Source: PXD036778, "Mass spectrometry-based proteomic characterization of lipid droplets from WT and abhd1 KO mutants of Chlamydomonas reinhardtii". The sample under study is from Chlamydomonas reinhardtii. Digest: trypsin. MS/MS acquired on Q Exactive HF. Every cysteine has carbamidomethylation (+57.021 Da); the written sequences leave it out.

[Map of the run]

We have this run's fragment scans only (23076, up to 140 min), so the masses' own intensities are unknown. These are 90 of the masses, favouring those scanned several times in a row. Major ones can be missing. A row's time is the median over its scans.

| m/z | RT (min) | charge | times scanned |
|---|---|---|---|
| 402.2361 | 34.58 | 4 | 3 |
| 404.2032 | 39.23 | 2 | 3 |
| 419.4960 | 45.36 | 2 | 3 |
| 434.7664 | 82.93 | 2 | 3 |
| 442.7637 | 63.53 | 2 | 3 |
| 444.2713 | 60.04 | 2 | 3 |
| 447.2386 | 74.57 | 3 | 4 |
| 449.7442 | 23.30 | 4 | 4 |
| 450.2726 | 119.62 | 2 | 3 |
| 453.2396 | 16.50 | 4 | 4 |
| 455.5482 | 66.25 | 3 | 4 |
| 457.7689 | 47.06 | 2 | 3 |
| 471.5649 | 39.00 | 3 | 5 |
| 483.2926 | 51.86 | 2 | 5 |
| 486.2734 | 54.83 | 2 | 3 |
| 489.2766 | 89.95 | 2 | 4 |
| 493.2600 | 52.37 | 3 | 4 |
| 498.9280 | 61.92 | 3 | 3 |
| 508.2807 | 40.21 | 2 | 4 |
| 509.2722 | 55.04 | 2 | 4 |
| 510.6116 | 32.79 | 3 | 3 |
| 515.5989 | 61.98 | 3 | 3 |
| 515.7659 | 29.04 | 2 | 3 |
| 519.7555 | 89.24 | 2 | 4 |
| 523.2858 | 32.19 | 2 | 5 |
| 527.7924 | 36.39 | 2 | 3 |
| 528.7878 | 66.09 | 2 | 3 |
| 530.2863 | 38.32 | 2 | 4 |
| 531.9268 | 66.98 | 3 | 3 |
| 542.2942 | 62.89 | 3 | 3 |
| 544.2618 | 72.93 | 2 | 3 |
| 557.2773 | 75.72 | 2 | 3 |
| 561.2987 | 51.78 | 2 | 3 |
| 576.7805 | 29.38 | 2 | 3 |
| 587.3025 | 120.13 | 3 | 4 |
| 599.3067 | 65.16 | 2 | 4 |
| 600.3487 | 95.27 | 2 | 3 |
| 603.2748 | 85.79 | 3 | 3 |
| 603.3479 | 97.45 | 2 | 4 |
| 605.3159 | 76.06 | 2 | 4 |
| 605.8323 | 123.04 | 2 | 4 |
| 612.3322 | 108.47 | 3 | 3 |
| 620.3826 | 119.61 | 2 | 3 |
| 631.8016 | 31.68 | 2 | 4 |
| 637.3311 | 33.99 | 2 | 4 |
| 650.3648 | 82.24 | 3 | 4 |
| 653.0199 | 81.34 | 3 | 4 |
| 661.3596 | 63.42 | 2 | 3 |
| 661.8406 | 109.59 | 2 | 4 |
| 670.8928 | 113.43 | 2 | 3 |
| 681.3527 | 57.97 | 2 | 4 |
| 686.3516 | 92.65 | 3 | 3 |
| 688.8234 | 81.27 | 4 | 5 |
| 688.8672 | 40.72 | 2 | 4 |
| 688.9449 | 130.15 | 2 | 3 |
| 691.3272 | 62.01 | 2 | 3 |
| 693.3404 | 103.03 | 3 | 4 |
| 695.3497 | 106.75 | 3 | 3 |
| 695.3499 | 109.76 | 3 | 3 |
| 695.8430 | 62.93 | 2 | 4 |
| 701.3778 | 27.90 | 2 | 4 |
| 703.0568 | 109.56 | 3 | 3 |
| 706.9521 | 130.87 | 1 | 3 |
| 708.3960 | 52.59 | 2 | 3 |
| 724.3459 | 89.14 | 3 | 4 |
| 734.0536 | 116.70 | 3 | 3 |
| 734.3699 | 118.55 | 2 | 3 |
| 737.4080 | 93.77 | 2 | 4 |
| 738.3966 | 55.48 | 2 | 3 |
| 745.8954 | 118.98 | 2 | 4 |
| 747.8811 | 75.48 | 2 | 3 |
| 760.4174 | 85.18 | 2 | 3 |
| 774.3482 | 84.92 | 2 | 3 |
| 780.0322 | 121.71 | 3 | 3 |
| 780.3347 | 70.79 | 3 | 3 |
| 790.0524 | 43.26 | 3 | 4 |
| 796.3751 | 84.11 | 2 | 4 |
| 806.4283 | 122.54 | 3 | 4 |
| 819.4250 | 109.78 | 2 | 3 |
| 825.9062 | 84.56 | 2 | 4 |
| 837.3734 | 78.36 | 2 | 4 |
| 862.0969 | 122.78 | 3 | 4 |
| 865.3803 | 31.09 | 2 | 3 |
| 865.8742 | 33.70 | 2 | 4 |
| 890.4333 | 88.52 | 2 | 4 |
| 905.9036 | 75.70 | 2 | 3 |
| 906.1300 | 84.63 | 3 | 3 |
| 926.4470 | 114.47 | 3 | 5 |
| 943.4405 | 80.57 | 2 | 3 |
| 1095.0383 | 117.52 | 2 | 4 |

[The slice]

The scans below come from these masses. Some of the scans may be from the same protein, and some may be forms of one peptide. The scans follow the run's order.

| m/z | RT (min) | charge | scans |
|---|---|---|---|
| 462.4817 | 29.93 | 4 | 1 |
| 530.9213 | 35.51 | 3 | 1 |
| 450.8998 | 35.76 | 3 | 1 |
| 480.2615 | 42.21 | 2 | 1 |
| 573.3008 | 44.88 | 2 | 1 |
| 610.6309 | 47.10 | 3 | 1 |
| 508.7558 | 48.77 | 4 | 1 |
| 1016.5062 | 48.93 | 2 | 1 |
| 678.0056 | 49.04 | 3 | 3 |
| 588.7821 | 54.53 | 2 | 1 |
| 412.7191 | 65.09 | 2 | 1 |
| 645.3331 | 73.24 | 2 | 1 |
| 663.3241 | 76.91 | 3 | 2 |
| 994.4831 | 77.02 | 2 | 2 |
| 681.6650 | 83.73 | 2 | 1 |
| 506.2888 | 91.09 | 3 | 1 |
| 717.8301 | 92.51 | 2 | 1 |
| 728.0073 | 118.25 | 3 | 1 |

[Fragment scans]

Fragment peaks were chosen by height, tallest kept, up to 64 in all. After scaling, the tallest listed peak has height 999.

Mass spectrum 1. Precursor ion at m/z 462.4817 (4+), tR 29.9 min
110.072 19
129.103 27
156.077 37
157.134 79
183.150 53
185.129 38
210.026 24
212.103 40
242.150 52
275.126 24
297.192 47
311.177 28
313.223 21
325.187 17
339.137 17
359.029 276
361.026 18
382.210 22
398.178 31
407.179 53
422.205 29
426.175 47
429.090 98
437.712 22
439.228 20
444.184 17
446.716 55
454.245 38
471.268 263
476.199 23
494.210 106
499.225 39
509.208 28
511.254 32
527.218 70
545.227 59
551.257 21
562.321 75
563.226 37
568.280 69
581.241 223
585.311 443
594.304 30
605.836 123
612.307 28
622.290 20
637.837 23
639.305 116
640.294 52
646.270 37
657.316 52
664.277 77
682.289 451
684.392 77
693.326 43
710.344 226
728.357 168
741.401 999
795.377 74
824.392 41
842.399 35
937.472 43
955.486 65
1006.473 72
Potential peptides:
- QKAEEAAIGGPITSSGGHH (almost certain)
Peak annotations:
110.072 → imm H
156.077 → y1
212.103 → GGP internal
275.126 → y2-18
325.187 → IGGP internal
407.179 → y4
437.712 → y9-18^2+
439.228 → b4-18
446.716 → y9^2+
476.199 → y5-18
494.210 → y5
563.226 → y6-18
581.241 → y6
639.305 → b6-18
640.294 → b6-17
657.316 → b6
664.277 → y7-18
682.289 → y7
710.344 → b7-18
728.357 → b7
795.377 → y8
937.472 → b10-18
955.486 → b10
1006.473 → y11
Another precursor seems to contribute: ALGVNPAQR/2 at m/z 463.26, with b2 185.129, b3 242.150, y4 471.268, y5 585.311, y7 741.401

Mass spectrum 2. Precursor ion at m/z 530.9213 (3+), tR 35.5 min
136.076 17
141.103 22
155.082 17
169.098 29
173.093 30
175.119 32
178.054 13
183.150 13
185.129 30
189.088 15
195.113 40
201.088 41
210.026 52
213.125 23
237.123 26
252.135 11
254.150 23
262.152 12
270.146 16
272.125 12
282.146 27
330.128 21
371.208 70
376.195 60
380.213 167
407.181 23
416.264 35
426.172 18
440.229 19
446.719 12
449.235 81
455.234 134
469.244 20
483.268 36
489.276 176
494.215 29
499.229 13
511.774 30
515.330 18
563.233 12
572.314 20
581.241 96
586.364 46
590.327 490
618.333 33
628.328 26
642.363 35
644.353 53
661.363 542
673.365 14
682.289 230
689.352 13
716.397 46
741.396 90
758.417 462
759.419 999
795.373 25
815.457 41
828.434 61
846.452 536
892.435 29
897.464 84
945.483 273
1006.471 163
Compared with scan 1, this peptide measures about 256.16 Da lighter. The peaks in common include that scan's y4, y5, y6, y7, y8, y9^2+ and y11.
Potential peptides:
- AEEAAIGGPITSSGGHH (highly likely)
Peak annotations:
173.093 → a2
201.088 → b2
330.128 → b3
407.181 → y4
446.719 → y9^2+
494.215 → y5
563.233 → y6-18
581.241 → y6
682.289 → y7
795.373 → y8
892.435 → y9
1006.471 → y11

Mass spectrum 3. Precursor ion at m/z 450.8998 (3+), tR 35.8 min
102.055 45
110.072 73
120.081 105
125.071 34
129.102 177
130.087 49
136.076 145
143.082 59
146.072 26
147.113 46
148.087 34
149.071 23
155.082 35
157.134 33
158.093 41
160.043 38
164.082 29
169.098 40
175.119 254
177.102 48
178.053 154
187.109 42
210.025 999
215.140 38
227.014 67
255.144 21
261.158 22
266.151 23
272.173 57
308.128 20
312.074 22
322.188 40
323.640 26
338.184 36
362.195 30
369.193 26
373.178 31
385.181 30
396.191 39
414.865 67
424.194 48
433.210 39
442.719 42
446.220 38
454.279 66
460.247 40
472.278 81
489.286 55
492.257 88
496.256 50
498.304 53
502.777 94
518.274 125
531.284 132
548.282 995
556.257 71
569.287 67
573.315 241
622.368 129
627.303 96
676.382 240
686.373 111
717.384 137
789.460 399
Potential peptides:
- AAGM[Oxidation]SQLKPFER (almost certain)
Peak annotations:
102.055 → imm E
120.081 → imm F
125.071 → b2-18
143.082 → b2
158.093 → y1-17
175.119 → y1
502.777 → y8^2+
548.282 → y4
676.382 → y5
789.460 → y6

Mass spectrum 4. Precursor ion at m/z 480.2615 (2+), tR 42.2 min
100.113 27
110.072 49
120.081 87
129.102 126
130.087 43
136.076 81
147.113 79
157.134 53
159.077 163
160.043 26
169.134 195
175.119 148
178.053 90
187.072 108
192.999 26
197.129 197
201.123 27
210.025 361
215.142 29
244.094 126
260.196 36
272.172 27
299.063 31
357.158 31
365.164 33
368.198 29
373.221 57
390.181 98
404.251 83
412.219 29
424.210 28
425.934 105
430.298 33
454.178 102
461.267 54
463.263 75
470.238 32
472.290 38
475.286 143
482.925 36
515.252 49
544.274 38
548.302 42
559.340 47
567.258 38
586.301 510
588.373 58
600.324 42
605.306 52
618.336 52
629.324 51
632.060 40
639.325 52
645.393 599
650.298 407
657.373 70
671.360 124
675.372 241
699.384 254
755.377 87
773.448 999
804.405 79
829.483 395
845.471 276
Potential peptides:
- DAGAGLASGLK (almost certain)
Peak annotations:
129.102 → y1-18
130.087 → y1-17
147.113 → y1
159.077 → a2
187.072 → b2
244.094 → b3
260.196 → y2
404.251 → y4
475.286 → y5
588.373 → y6
645.393 → y7
773.448 → y9

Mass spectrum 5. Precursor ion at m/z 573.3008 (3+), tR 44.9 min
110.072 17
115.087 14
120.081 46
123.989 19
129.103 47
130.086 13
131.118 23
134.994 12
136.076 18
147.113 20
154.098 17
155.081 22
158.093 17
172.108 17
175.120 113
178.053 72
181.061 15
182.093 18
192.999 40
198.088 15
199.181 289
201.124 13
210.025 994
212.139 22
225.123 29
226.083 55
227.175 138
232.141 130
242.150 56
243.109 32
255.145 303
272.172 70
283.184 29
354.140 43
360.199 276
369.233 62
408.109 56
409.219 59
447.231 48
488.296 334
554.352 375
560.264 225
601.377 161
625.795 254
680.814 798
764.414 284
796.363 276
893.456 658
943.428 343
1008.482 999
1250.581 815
Potential peptides: no peptide assigned

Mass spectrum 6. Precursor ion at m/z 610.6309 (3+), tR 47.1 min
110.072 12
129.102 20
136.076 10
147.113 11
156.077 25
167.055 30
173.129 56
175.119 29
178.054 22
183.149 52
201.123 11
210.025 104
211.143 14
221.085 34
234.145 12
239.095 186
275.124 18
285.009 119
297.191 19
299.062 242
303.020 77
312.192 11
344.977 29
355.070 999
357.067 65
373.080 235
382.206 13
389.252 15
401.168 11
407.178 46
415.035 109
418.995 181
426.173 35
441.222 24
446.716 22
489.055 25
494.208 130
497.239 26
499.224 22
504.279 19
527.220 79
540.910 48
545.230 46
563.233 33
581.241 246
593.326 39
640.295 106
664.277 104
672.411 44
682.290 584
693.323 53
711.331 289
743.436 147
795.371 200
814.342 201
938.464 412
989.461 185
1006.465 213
Against scan 1, this peptide measures about 17.03 Da lighter. Recurring here: scan 1's y1, y4, y5, y6, y7, y8, y9^2+ and y11. Shifted by that mass: scan 1's b6 to 640.295, b7 to 711.331, b10 to 938.464.
Potential peptides:
- [Gln->pyro-Glu]-QKAEEAAIGGPITSSGGHH (almost certain)
Peak annotations:
110.072 → imm H
156.077 → y1
183.149 → PI-28 internal
211.143 → PI internal
275.124 → y2-18
312.192 → PIT internal
401.168 → AEEA internal
407.178 → y4
441.222 → b9^2+
446.716 → y9^2+
494.208 → y5
563.233 → y6-18
581.241 → y6
640.295 → b6
664.277 → y7-18
682.290 → y7
693.323 → b7-18
711.331 → b7
795.371 → y8
938.464 → b10
1006.465 → y11

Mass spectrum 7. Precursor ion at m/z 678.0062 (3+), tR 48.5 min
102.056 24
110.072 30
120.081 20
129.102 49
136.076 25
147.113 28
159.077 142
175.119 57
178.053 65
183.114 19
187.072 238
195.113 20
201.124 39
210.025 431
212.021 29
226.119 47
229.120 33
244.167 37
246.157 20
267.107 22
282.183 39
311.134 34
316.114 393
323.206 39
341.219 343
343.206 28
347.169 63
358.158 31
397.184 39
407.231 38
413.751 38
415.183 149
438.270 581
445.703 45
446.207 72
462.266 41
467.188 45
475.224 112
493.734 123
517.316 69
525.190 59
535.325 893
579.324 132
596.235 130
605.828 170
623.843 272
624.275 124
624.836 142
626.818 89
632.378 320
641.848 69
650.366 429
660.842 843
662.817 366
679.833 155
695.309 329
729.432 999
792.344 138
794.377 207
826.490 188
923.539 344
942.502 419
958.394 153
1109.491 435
Potential peptides:
- DAEVVEEEHAPPPPPPPPK (almost certain)
Peak annotations:
102.056 → imm E
110.072 → imm H
129.102 → y1-18
147.113 → y1
159.077 → a2
187.072 → b2
195.113 → PP internal
201.124 → EV-28 internal
229.120 → EV internal
244.167 → y2
316.114 → b3
323.206 → y3-18
341.219 → y3
413.751 → y8^2+
415.183 → b4
438.270 → y4
462.266 → y9^2+
467.188 → EEHA internal
535.325 → y5
632.378 → y6
729.432 → y7
826.490 → y8
923.539 → y9
1109.491 → b10

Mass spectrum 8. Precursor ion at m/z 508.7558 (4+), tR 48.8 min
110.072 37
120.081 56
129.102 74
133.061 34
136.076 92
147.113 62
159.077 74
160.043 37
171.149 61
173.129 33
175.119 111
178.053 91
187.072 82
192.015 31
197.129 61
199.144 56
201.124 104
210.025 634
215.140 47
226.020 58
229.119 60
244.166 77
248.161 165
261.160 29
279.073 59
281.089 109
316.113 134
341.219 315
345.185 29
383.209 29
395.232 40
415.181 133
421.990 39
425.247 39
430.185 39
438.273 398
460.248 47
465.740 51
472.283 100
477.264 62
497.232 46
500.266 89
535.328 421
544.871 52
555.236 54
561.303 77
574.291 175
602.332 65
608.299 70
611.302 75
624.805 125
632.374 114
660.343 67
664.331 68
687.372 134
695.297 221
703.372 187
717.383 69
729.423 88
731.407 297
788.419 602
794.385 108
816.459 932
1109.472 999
The same neutral mass as scan 7, in a different charge state and at about the same time. The peaks in common include that scan's b10, y1, y2, y3, y4, y5, y6 and y7.
Potential peptides:
- DAEVVEEEHAPPPPPPPPK (almost certain)
Peak annotations:
110.072 → imm H
129.102 → y1-18
147.113 → y1
159.077 → a2
187.072 → b2
244.166 → y2
316.113 → b3
341.219 → y3
415.181 → b4
438.273 → y4
535.328 → y5
555.236 → b10^2+
632.374 → y6
729.423 → y7
1109.472 → b10

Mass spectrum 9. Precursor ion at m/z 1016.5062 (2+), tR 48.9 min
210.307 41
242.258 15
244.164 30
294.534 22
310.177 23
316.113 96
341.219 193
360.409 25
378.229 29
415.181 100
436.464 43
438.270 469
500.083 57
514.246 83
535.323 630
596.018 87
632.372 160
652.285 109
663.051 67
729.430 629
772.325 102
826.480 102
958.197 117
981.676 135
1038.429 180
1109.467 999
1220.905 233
Same neutral mass as scan 7, at another charge and at about the same time. Recurring here: that scan's b10, y2, y3, y4, y5, y6, y7 and y8.
Potential peptides:
- DAEVVEEEHAPPPPPPPPK (almost certain)
Peak annotations:
244.164 → y2
316.113 → b3
341.219 → y3
415.181 → b4
438.270 → y4
514.246 → b5
535.323 → y5
632.372 → y6
652.285 → b12^2+
729.430 → y7
772.325 → b7
826.480 → y8
1038.429 → b9
1109.467 → b10

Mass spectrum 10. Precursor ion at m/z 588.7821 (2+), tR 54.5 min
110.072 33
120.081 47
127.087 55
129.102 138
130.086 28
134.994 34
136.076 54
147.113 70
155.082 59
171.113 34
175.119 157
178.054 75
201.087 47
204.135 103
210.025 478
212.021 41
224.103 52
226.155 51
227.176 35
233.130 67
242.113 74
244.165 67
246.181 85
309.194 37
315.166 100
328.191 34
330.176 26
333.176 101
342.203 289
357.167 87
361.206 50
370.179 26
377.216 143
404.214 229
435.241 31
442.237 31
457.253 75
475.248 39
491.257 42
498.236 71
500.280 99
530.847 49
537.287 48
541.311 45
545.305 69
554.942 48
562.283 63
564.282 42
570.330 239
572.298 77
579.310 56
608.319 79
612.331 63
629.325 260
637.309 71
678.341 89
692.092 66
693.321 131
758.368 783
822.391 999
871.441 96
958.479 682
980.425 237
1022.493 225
Potential peptides:
- GPSIEELM[Oxidation]ER (highly likely)
Peak annotations:
127.087 → a2
155.082 → b2
175.119 → y1
224.103 → b3-18
242.113 → b3
500.280 → y4-64
564.282 → y4
629.325 → y5-64
693.321 → y5
758.368 → y6-64
958.479 → y8-64
1022.493 → y8

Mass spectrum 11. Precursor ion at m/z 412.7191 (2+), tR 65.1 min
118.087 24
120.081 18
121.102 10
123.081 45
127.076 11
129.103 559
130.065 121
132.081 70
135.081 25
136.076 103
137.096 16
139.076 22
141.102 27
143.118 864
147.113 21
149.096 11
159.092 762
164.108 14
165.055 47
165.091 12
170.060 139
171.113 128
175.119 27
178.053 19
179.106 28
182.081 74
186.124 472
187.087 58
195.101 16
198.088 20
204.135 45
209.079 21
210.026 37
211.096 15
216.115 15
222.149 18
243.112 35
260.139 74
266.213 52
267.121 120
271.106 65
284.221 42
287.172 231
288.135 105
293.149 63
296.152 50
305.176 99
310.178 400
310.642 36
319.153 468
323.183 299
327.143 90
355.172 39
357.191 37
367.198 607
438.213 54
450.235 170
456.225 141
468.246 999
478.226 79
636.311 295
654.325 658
Potential peptides:
- GLWTGKY (almost certain)
Peak annotations:
136.076 → imm Y
143.118 → a2
159.092 → imm W
171.113 → b2
182.081 → y1
186.124 → GK internal
260.139 → WT-28 internal
287.172 → TGK internal
288.135 → WT internal
293.149 → y2-17
310.178 → y2
319.153 → y5-17^2+
357.191 → b3
367.198 → y3
450.235 → y4-18
468.246 → y4
636.311 → y5-18
654.325 → y5

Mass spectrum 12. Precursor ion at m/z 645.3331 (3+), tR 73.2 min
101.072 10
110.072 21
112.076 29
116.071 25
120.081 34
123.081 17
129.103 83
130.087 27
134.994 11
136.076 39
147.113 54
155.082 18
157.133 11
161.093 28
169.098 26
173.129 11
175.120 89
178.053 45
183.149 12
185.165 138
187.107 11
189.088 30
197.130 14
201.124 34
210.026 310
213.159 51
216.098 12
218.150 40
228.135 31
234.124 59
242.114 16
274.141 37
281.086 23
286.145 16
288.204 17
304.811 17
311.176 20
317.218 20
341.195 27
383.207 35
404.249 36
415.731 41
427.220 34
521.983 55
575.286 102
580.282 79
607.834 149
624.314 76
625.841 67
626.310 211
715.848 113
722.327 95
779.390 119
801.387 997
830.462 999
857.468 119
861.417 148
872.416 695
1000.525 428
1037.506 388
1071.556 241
Potential peptides:
- VLGGIFM[Oxidation]EAKAPESANQR (highly likely)
Peak annotations:
101.072 → imm Q
120.081 → imm F
169.098 → AP internal
175.120 → y1
185.165 → a2
213.159 → b2
228.135 → LGG internal
286.145 → y2-17
575.286 → y5
801.387 → y7
861.417 → y16^2+
872.416 → y8
1000.525 → y9
1071.556 → y10

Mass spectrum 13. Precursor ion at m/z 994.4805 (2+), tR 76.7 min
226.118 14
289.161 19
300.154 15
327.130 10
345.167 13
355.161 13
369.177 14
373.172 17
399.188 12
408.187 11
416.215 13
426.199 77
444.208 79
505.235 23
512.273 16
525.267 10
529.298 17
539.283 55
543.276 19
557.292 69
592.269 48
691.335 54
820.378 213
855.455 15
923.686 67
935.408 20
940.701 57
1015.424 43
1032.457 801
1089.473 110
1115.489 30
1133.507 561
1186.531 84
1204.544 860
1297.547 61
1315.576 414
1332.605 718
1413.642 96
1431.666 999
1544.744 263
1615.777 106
Potential peptides:
- GSVEAIVQATPDEVSSENR (almost certain)
Peak annotations:
226.118 → b3-18
289.161 → y2
300.154 → VEA internal
355.161 → b4-18
373.172 → b4
416.215 → a5
426.199 → b5-18
444.208 → b5
505.235 → y4
529.298 → a6
539.283 → b6-18
557.292 → b6
592.269 → y5
691.335 → y6
820.378 → y7
855.455 → b9
935.408 → y8
1015.424 → y9-17
1032.457 → y9
1115.489 → y10-18
1133.507 → y10
1186.531 → y11-18
1204.544 → y11
1315.576 → y12-17
1332.605 → y12
1431.666 → y13
1544.744 → y14
1615.777 → y15

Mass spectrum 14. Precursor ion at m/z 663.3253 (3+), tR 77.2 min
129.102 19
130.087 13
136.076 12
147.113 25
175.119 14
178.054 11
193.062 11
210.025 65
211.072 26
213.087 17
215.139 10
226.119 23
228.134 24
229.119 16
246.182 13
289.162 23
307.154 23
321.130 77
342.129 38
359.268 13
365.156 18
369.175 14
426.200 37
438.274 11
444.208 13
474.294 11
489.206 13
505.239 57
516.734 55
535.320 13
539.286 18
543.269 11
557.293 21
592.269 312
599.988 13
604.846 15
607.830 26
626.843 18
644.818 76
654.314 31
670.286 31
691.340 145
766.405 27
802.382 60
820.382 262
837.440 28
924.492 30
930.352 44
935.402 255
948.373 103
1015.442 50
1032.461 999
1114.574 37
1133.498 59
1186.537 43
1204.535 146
The same neutral mass as scan 13, at another charge and at about the same time. Shared peaks include scan 13's y4, y5, y6, y7, y8, y9, y10 and y11.
Potential peptides:
- GSVEAIVQATPDEVSSENR (almost certain)
Peak annotations:
175.119 → y1
213.087 → PD internal
226.119 → b3-18
228.134 → VQ internal
229.119 → VE internal
289.162 → y2
342.129 → PDE internal
426.200 → b5-18
444.208 → b5
505.239 → y4
516.734 → y9^2+
539.286 → b6-18
557.293 → b6
592.269 → y5
691.340 → y6
766.405 → b8-18
820.382 → y7
837.440 → b9-18
935.402 → y8
1015.442 → y9-17
1032.461 → y9
1133.498 → y10
1186.537 → y11-18
1204.535 → y11

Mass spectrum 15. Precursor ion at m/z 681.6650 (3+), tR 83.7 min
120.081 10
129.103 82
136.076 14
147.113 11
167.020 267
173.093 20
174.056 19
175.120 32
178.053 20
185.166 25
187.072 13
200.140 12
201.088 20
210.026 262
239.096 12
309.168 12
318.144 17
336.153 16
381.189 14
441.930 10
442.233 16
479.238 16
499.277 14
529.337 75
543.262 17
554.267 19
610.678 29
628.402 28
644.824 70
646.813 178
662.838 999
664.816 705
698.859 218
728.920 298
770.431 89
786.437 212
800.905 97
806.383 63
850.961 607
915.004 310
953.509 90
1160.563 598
Potential peptides:
- AEGGAGPSAGKGPSIEELMER (highly likely)
Peak annotations:
173.093 → a2
175.120 → y1
201.088 → b2
800.905 → y15^2+
1160.563 → y10

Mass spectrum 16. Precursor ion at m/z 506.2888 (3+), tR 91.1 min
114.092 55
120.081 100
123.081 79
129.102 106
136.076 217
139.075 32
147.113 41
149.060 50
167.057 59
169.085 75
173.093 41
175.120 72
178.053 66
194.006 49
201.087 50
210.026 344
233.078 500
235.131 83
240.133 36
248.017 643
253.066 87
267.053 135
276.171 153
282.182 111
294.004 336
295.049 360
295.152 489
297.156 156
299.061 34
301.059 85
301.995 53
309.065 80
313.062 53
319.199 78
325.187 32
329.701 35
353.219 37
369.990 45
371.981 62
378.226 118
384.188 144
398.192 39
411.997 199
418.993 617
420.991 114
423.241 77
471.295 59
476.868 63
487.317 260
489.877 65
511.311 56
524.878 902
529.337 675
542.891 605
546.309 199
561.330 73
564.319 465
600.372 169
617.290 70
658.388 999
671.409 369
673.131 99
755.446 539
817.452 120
Potential peptides:
- [Acetyl]-VFKFPTPPGTQKK (highly likely)
Peak annotations:
114.092 → a1
120.081 → imm F
129.102 → y1-18
147.113 → y1
329.701 → y6^2+
378.226 → y7^2+
384.188 → PGTQ internal
423.241 → FKF internal
546.309 → b4-18
561.330 → y5
564.319 → b4
658.388 → y6
755.446 → y7

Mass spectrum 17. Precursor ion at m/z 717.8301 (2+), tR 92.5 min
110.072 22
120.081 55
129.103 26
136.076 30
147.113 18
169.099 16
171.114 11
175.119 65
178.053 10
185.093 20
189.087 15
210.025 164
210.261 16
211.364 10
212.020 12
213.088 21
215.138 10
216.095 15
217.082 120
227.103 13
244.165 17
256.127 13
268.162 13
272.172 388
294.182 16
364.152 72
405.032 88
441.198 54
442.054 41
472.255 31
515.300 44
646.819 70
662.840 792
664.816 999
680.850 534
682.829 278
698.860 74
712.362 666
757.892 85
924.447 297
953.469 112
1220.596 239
Potential peptides:
- SEFFPDPEVDPR (almost certain)
Peak annotations:
120.081 → imm F
175.119 → y1
189.087 → a2
217.082 → b2
272.172 → y2
364.152 → b3
441.198 → DPEV internal
712.362 → y6
924.447 → y8

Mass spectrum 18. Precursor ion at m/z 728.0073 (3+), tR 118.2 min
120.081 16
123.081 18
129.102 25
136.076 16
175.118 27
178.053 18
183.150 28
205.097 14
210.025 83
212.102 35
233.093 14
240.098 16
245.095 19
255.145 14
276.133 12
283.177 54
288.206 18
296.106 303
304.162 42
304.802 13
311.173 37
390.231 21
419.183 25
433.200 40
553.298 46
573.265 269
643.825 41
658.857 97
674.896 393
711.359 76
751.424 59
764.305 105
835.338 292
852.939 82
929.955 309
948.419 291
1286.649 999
Potential peptides:
- CYPGGVFDPLKLASEDEER (almost certain)
Peak annotations:
120.081 → imm F
136.076 → imm Y
175.118 → y1
212.102 → PGG internal
296.106 → a2
304.162 → y2
433.200 → y3
573.265 → PGGVFD internal
643.825 → y11^2+
764.305 → y6
835.338 → y7
929.955 → y17^2+
948.419 → y8
1286.649 → y11

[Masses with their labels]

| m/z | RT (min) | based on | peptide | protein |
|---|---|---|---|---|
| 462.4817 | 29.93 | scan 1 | QKAEEAAIGGPITSSGGHH | Uncharacterized protein (A0A2K3DYZ8) |
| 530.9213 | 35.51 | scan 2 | AEEAAIGGPITSSGGHH | Uncharacterized protein (A0A2K3DYZ8) |
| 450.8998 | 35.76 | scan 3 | AAGM[Oxidation]SQLKPFER | Endonuclease (A0A2K3DGL6) |
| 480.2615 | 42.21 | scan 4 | DAGAGLASGLK | J domain-containing protein (A0A2K3DMQ4) |
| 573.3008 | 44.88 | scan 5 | not assigned | - |
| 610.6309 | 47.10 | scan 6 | [Gln->pyro-Glu]-QKAEEAAIGGPITSSGGHH | Uncharacterized protein (A0A2K3DYZ8) |
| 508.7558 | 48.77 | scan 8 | DAEVVEEEHAPPPPPPPPK | Uncharacterized protein (A8IN92) |
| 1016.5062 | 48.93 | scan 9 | DAEVVEEEHAPPPPPPPPK | Uncharacterized protein (A8IN92) |
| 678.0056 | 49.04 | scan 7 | DAEVVEEEHAPPPPPPPPK | Uncharacterized protein (A8IN92) |
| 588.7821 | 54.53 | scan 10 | GPSIEELM[Oxidation]ER | J domain-containing protein (A0A2K3DMQ4) |
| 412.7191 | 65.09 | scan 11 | GLWTGKY | Uncharacterized protein (A8IN92) |
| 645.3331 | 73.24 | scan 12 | VLGGIFM[Oxidation]EAKAPESANQR | J domain-containing protein (A0A2K3DMQ4) |
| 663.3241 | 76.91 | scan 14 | GSVEAIVQATPDEVSSENR | Lhcb4 |
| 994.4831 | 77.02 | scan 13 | GSVEAIVQATPDEVSSENR | Lhcb4 |
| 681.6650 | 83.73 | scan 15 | AEGGAGPSAGKGPSIEELMER | J domain-containing protein (A0A2K3DMQ4) |
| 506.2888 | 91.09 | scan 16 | [Acetyl]-VFKFPTPPGTQKK | Lhcb4 |
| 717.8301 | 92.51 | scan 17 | SEFFPDPEVDPR | Endonuclease (A0A2K3DGL6) |
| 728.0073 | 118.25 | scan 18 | CYPGGVFDPLKLASEDEER | Lhcb4 |

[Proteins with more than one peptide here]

- Scans 1, 2 and 6: 2 peptides of Uncharacterized protein (CHLRE_03g206450v5, A0A2K3DYZ8). These scans cover residues 46-64 of its 64 residues.
- Scans 3 and 17: 2 peptides of Endonuclease (CHLRE_08g362750v5, A0A2K3DGL6). These scans cover residues 94-105 and 324-335 of its 434 residues.
- Scans 4, 10, 12 and 15: 4 peptides of J domain-containing protein (CHLRE_06g260350v5, A0A2K3DMQ4). These scans cover residues 39-49, 436-456 and 510-527 of its 563 residues.
- Scans 7, 8, 9 and 11: 2 peptides of Uncharacterized protein (CHLRE_06g304350v5, A8IN92). These scans cover residues 12-30 and 142-148 of its 148 residues.
- Scans 13, 14, 16 and 18: 3 peptides of Chlorophyll a-b binding protein CP29 (Lhcb4, Q93WD2). These scans cover residues 2-14, 102-120 and 212-230 of its 280 residues.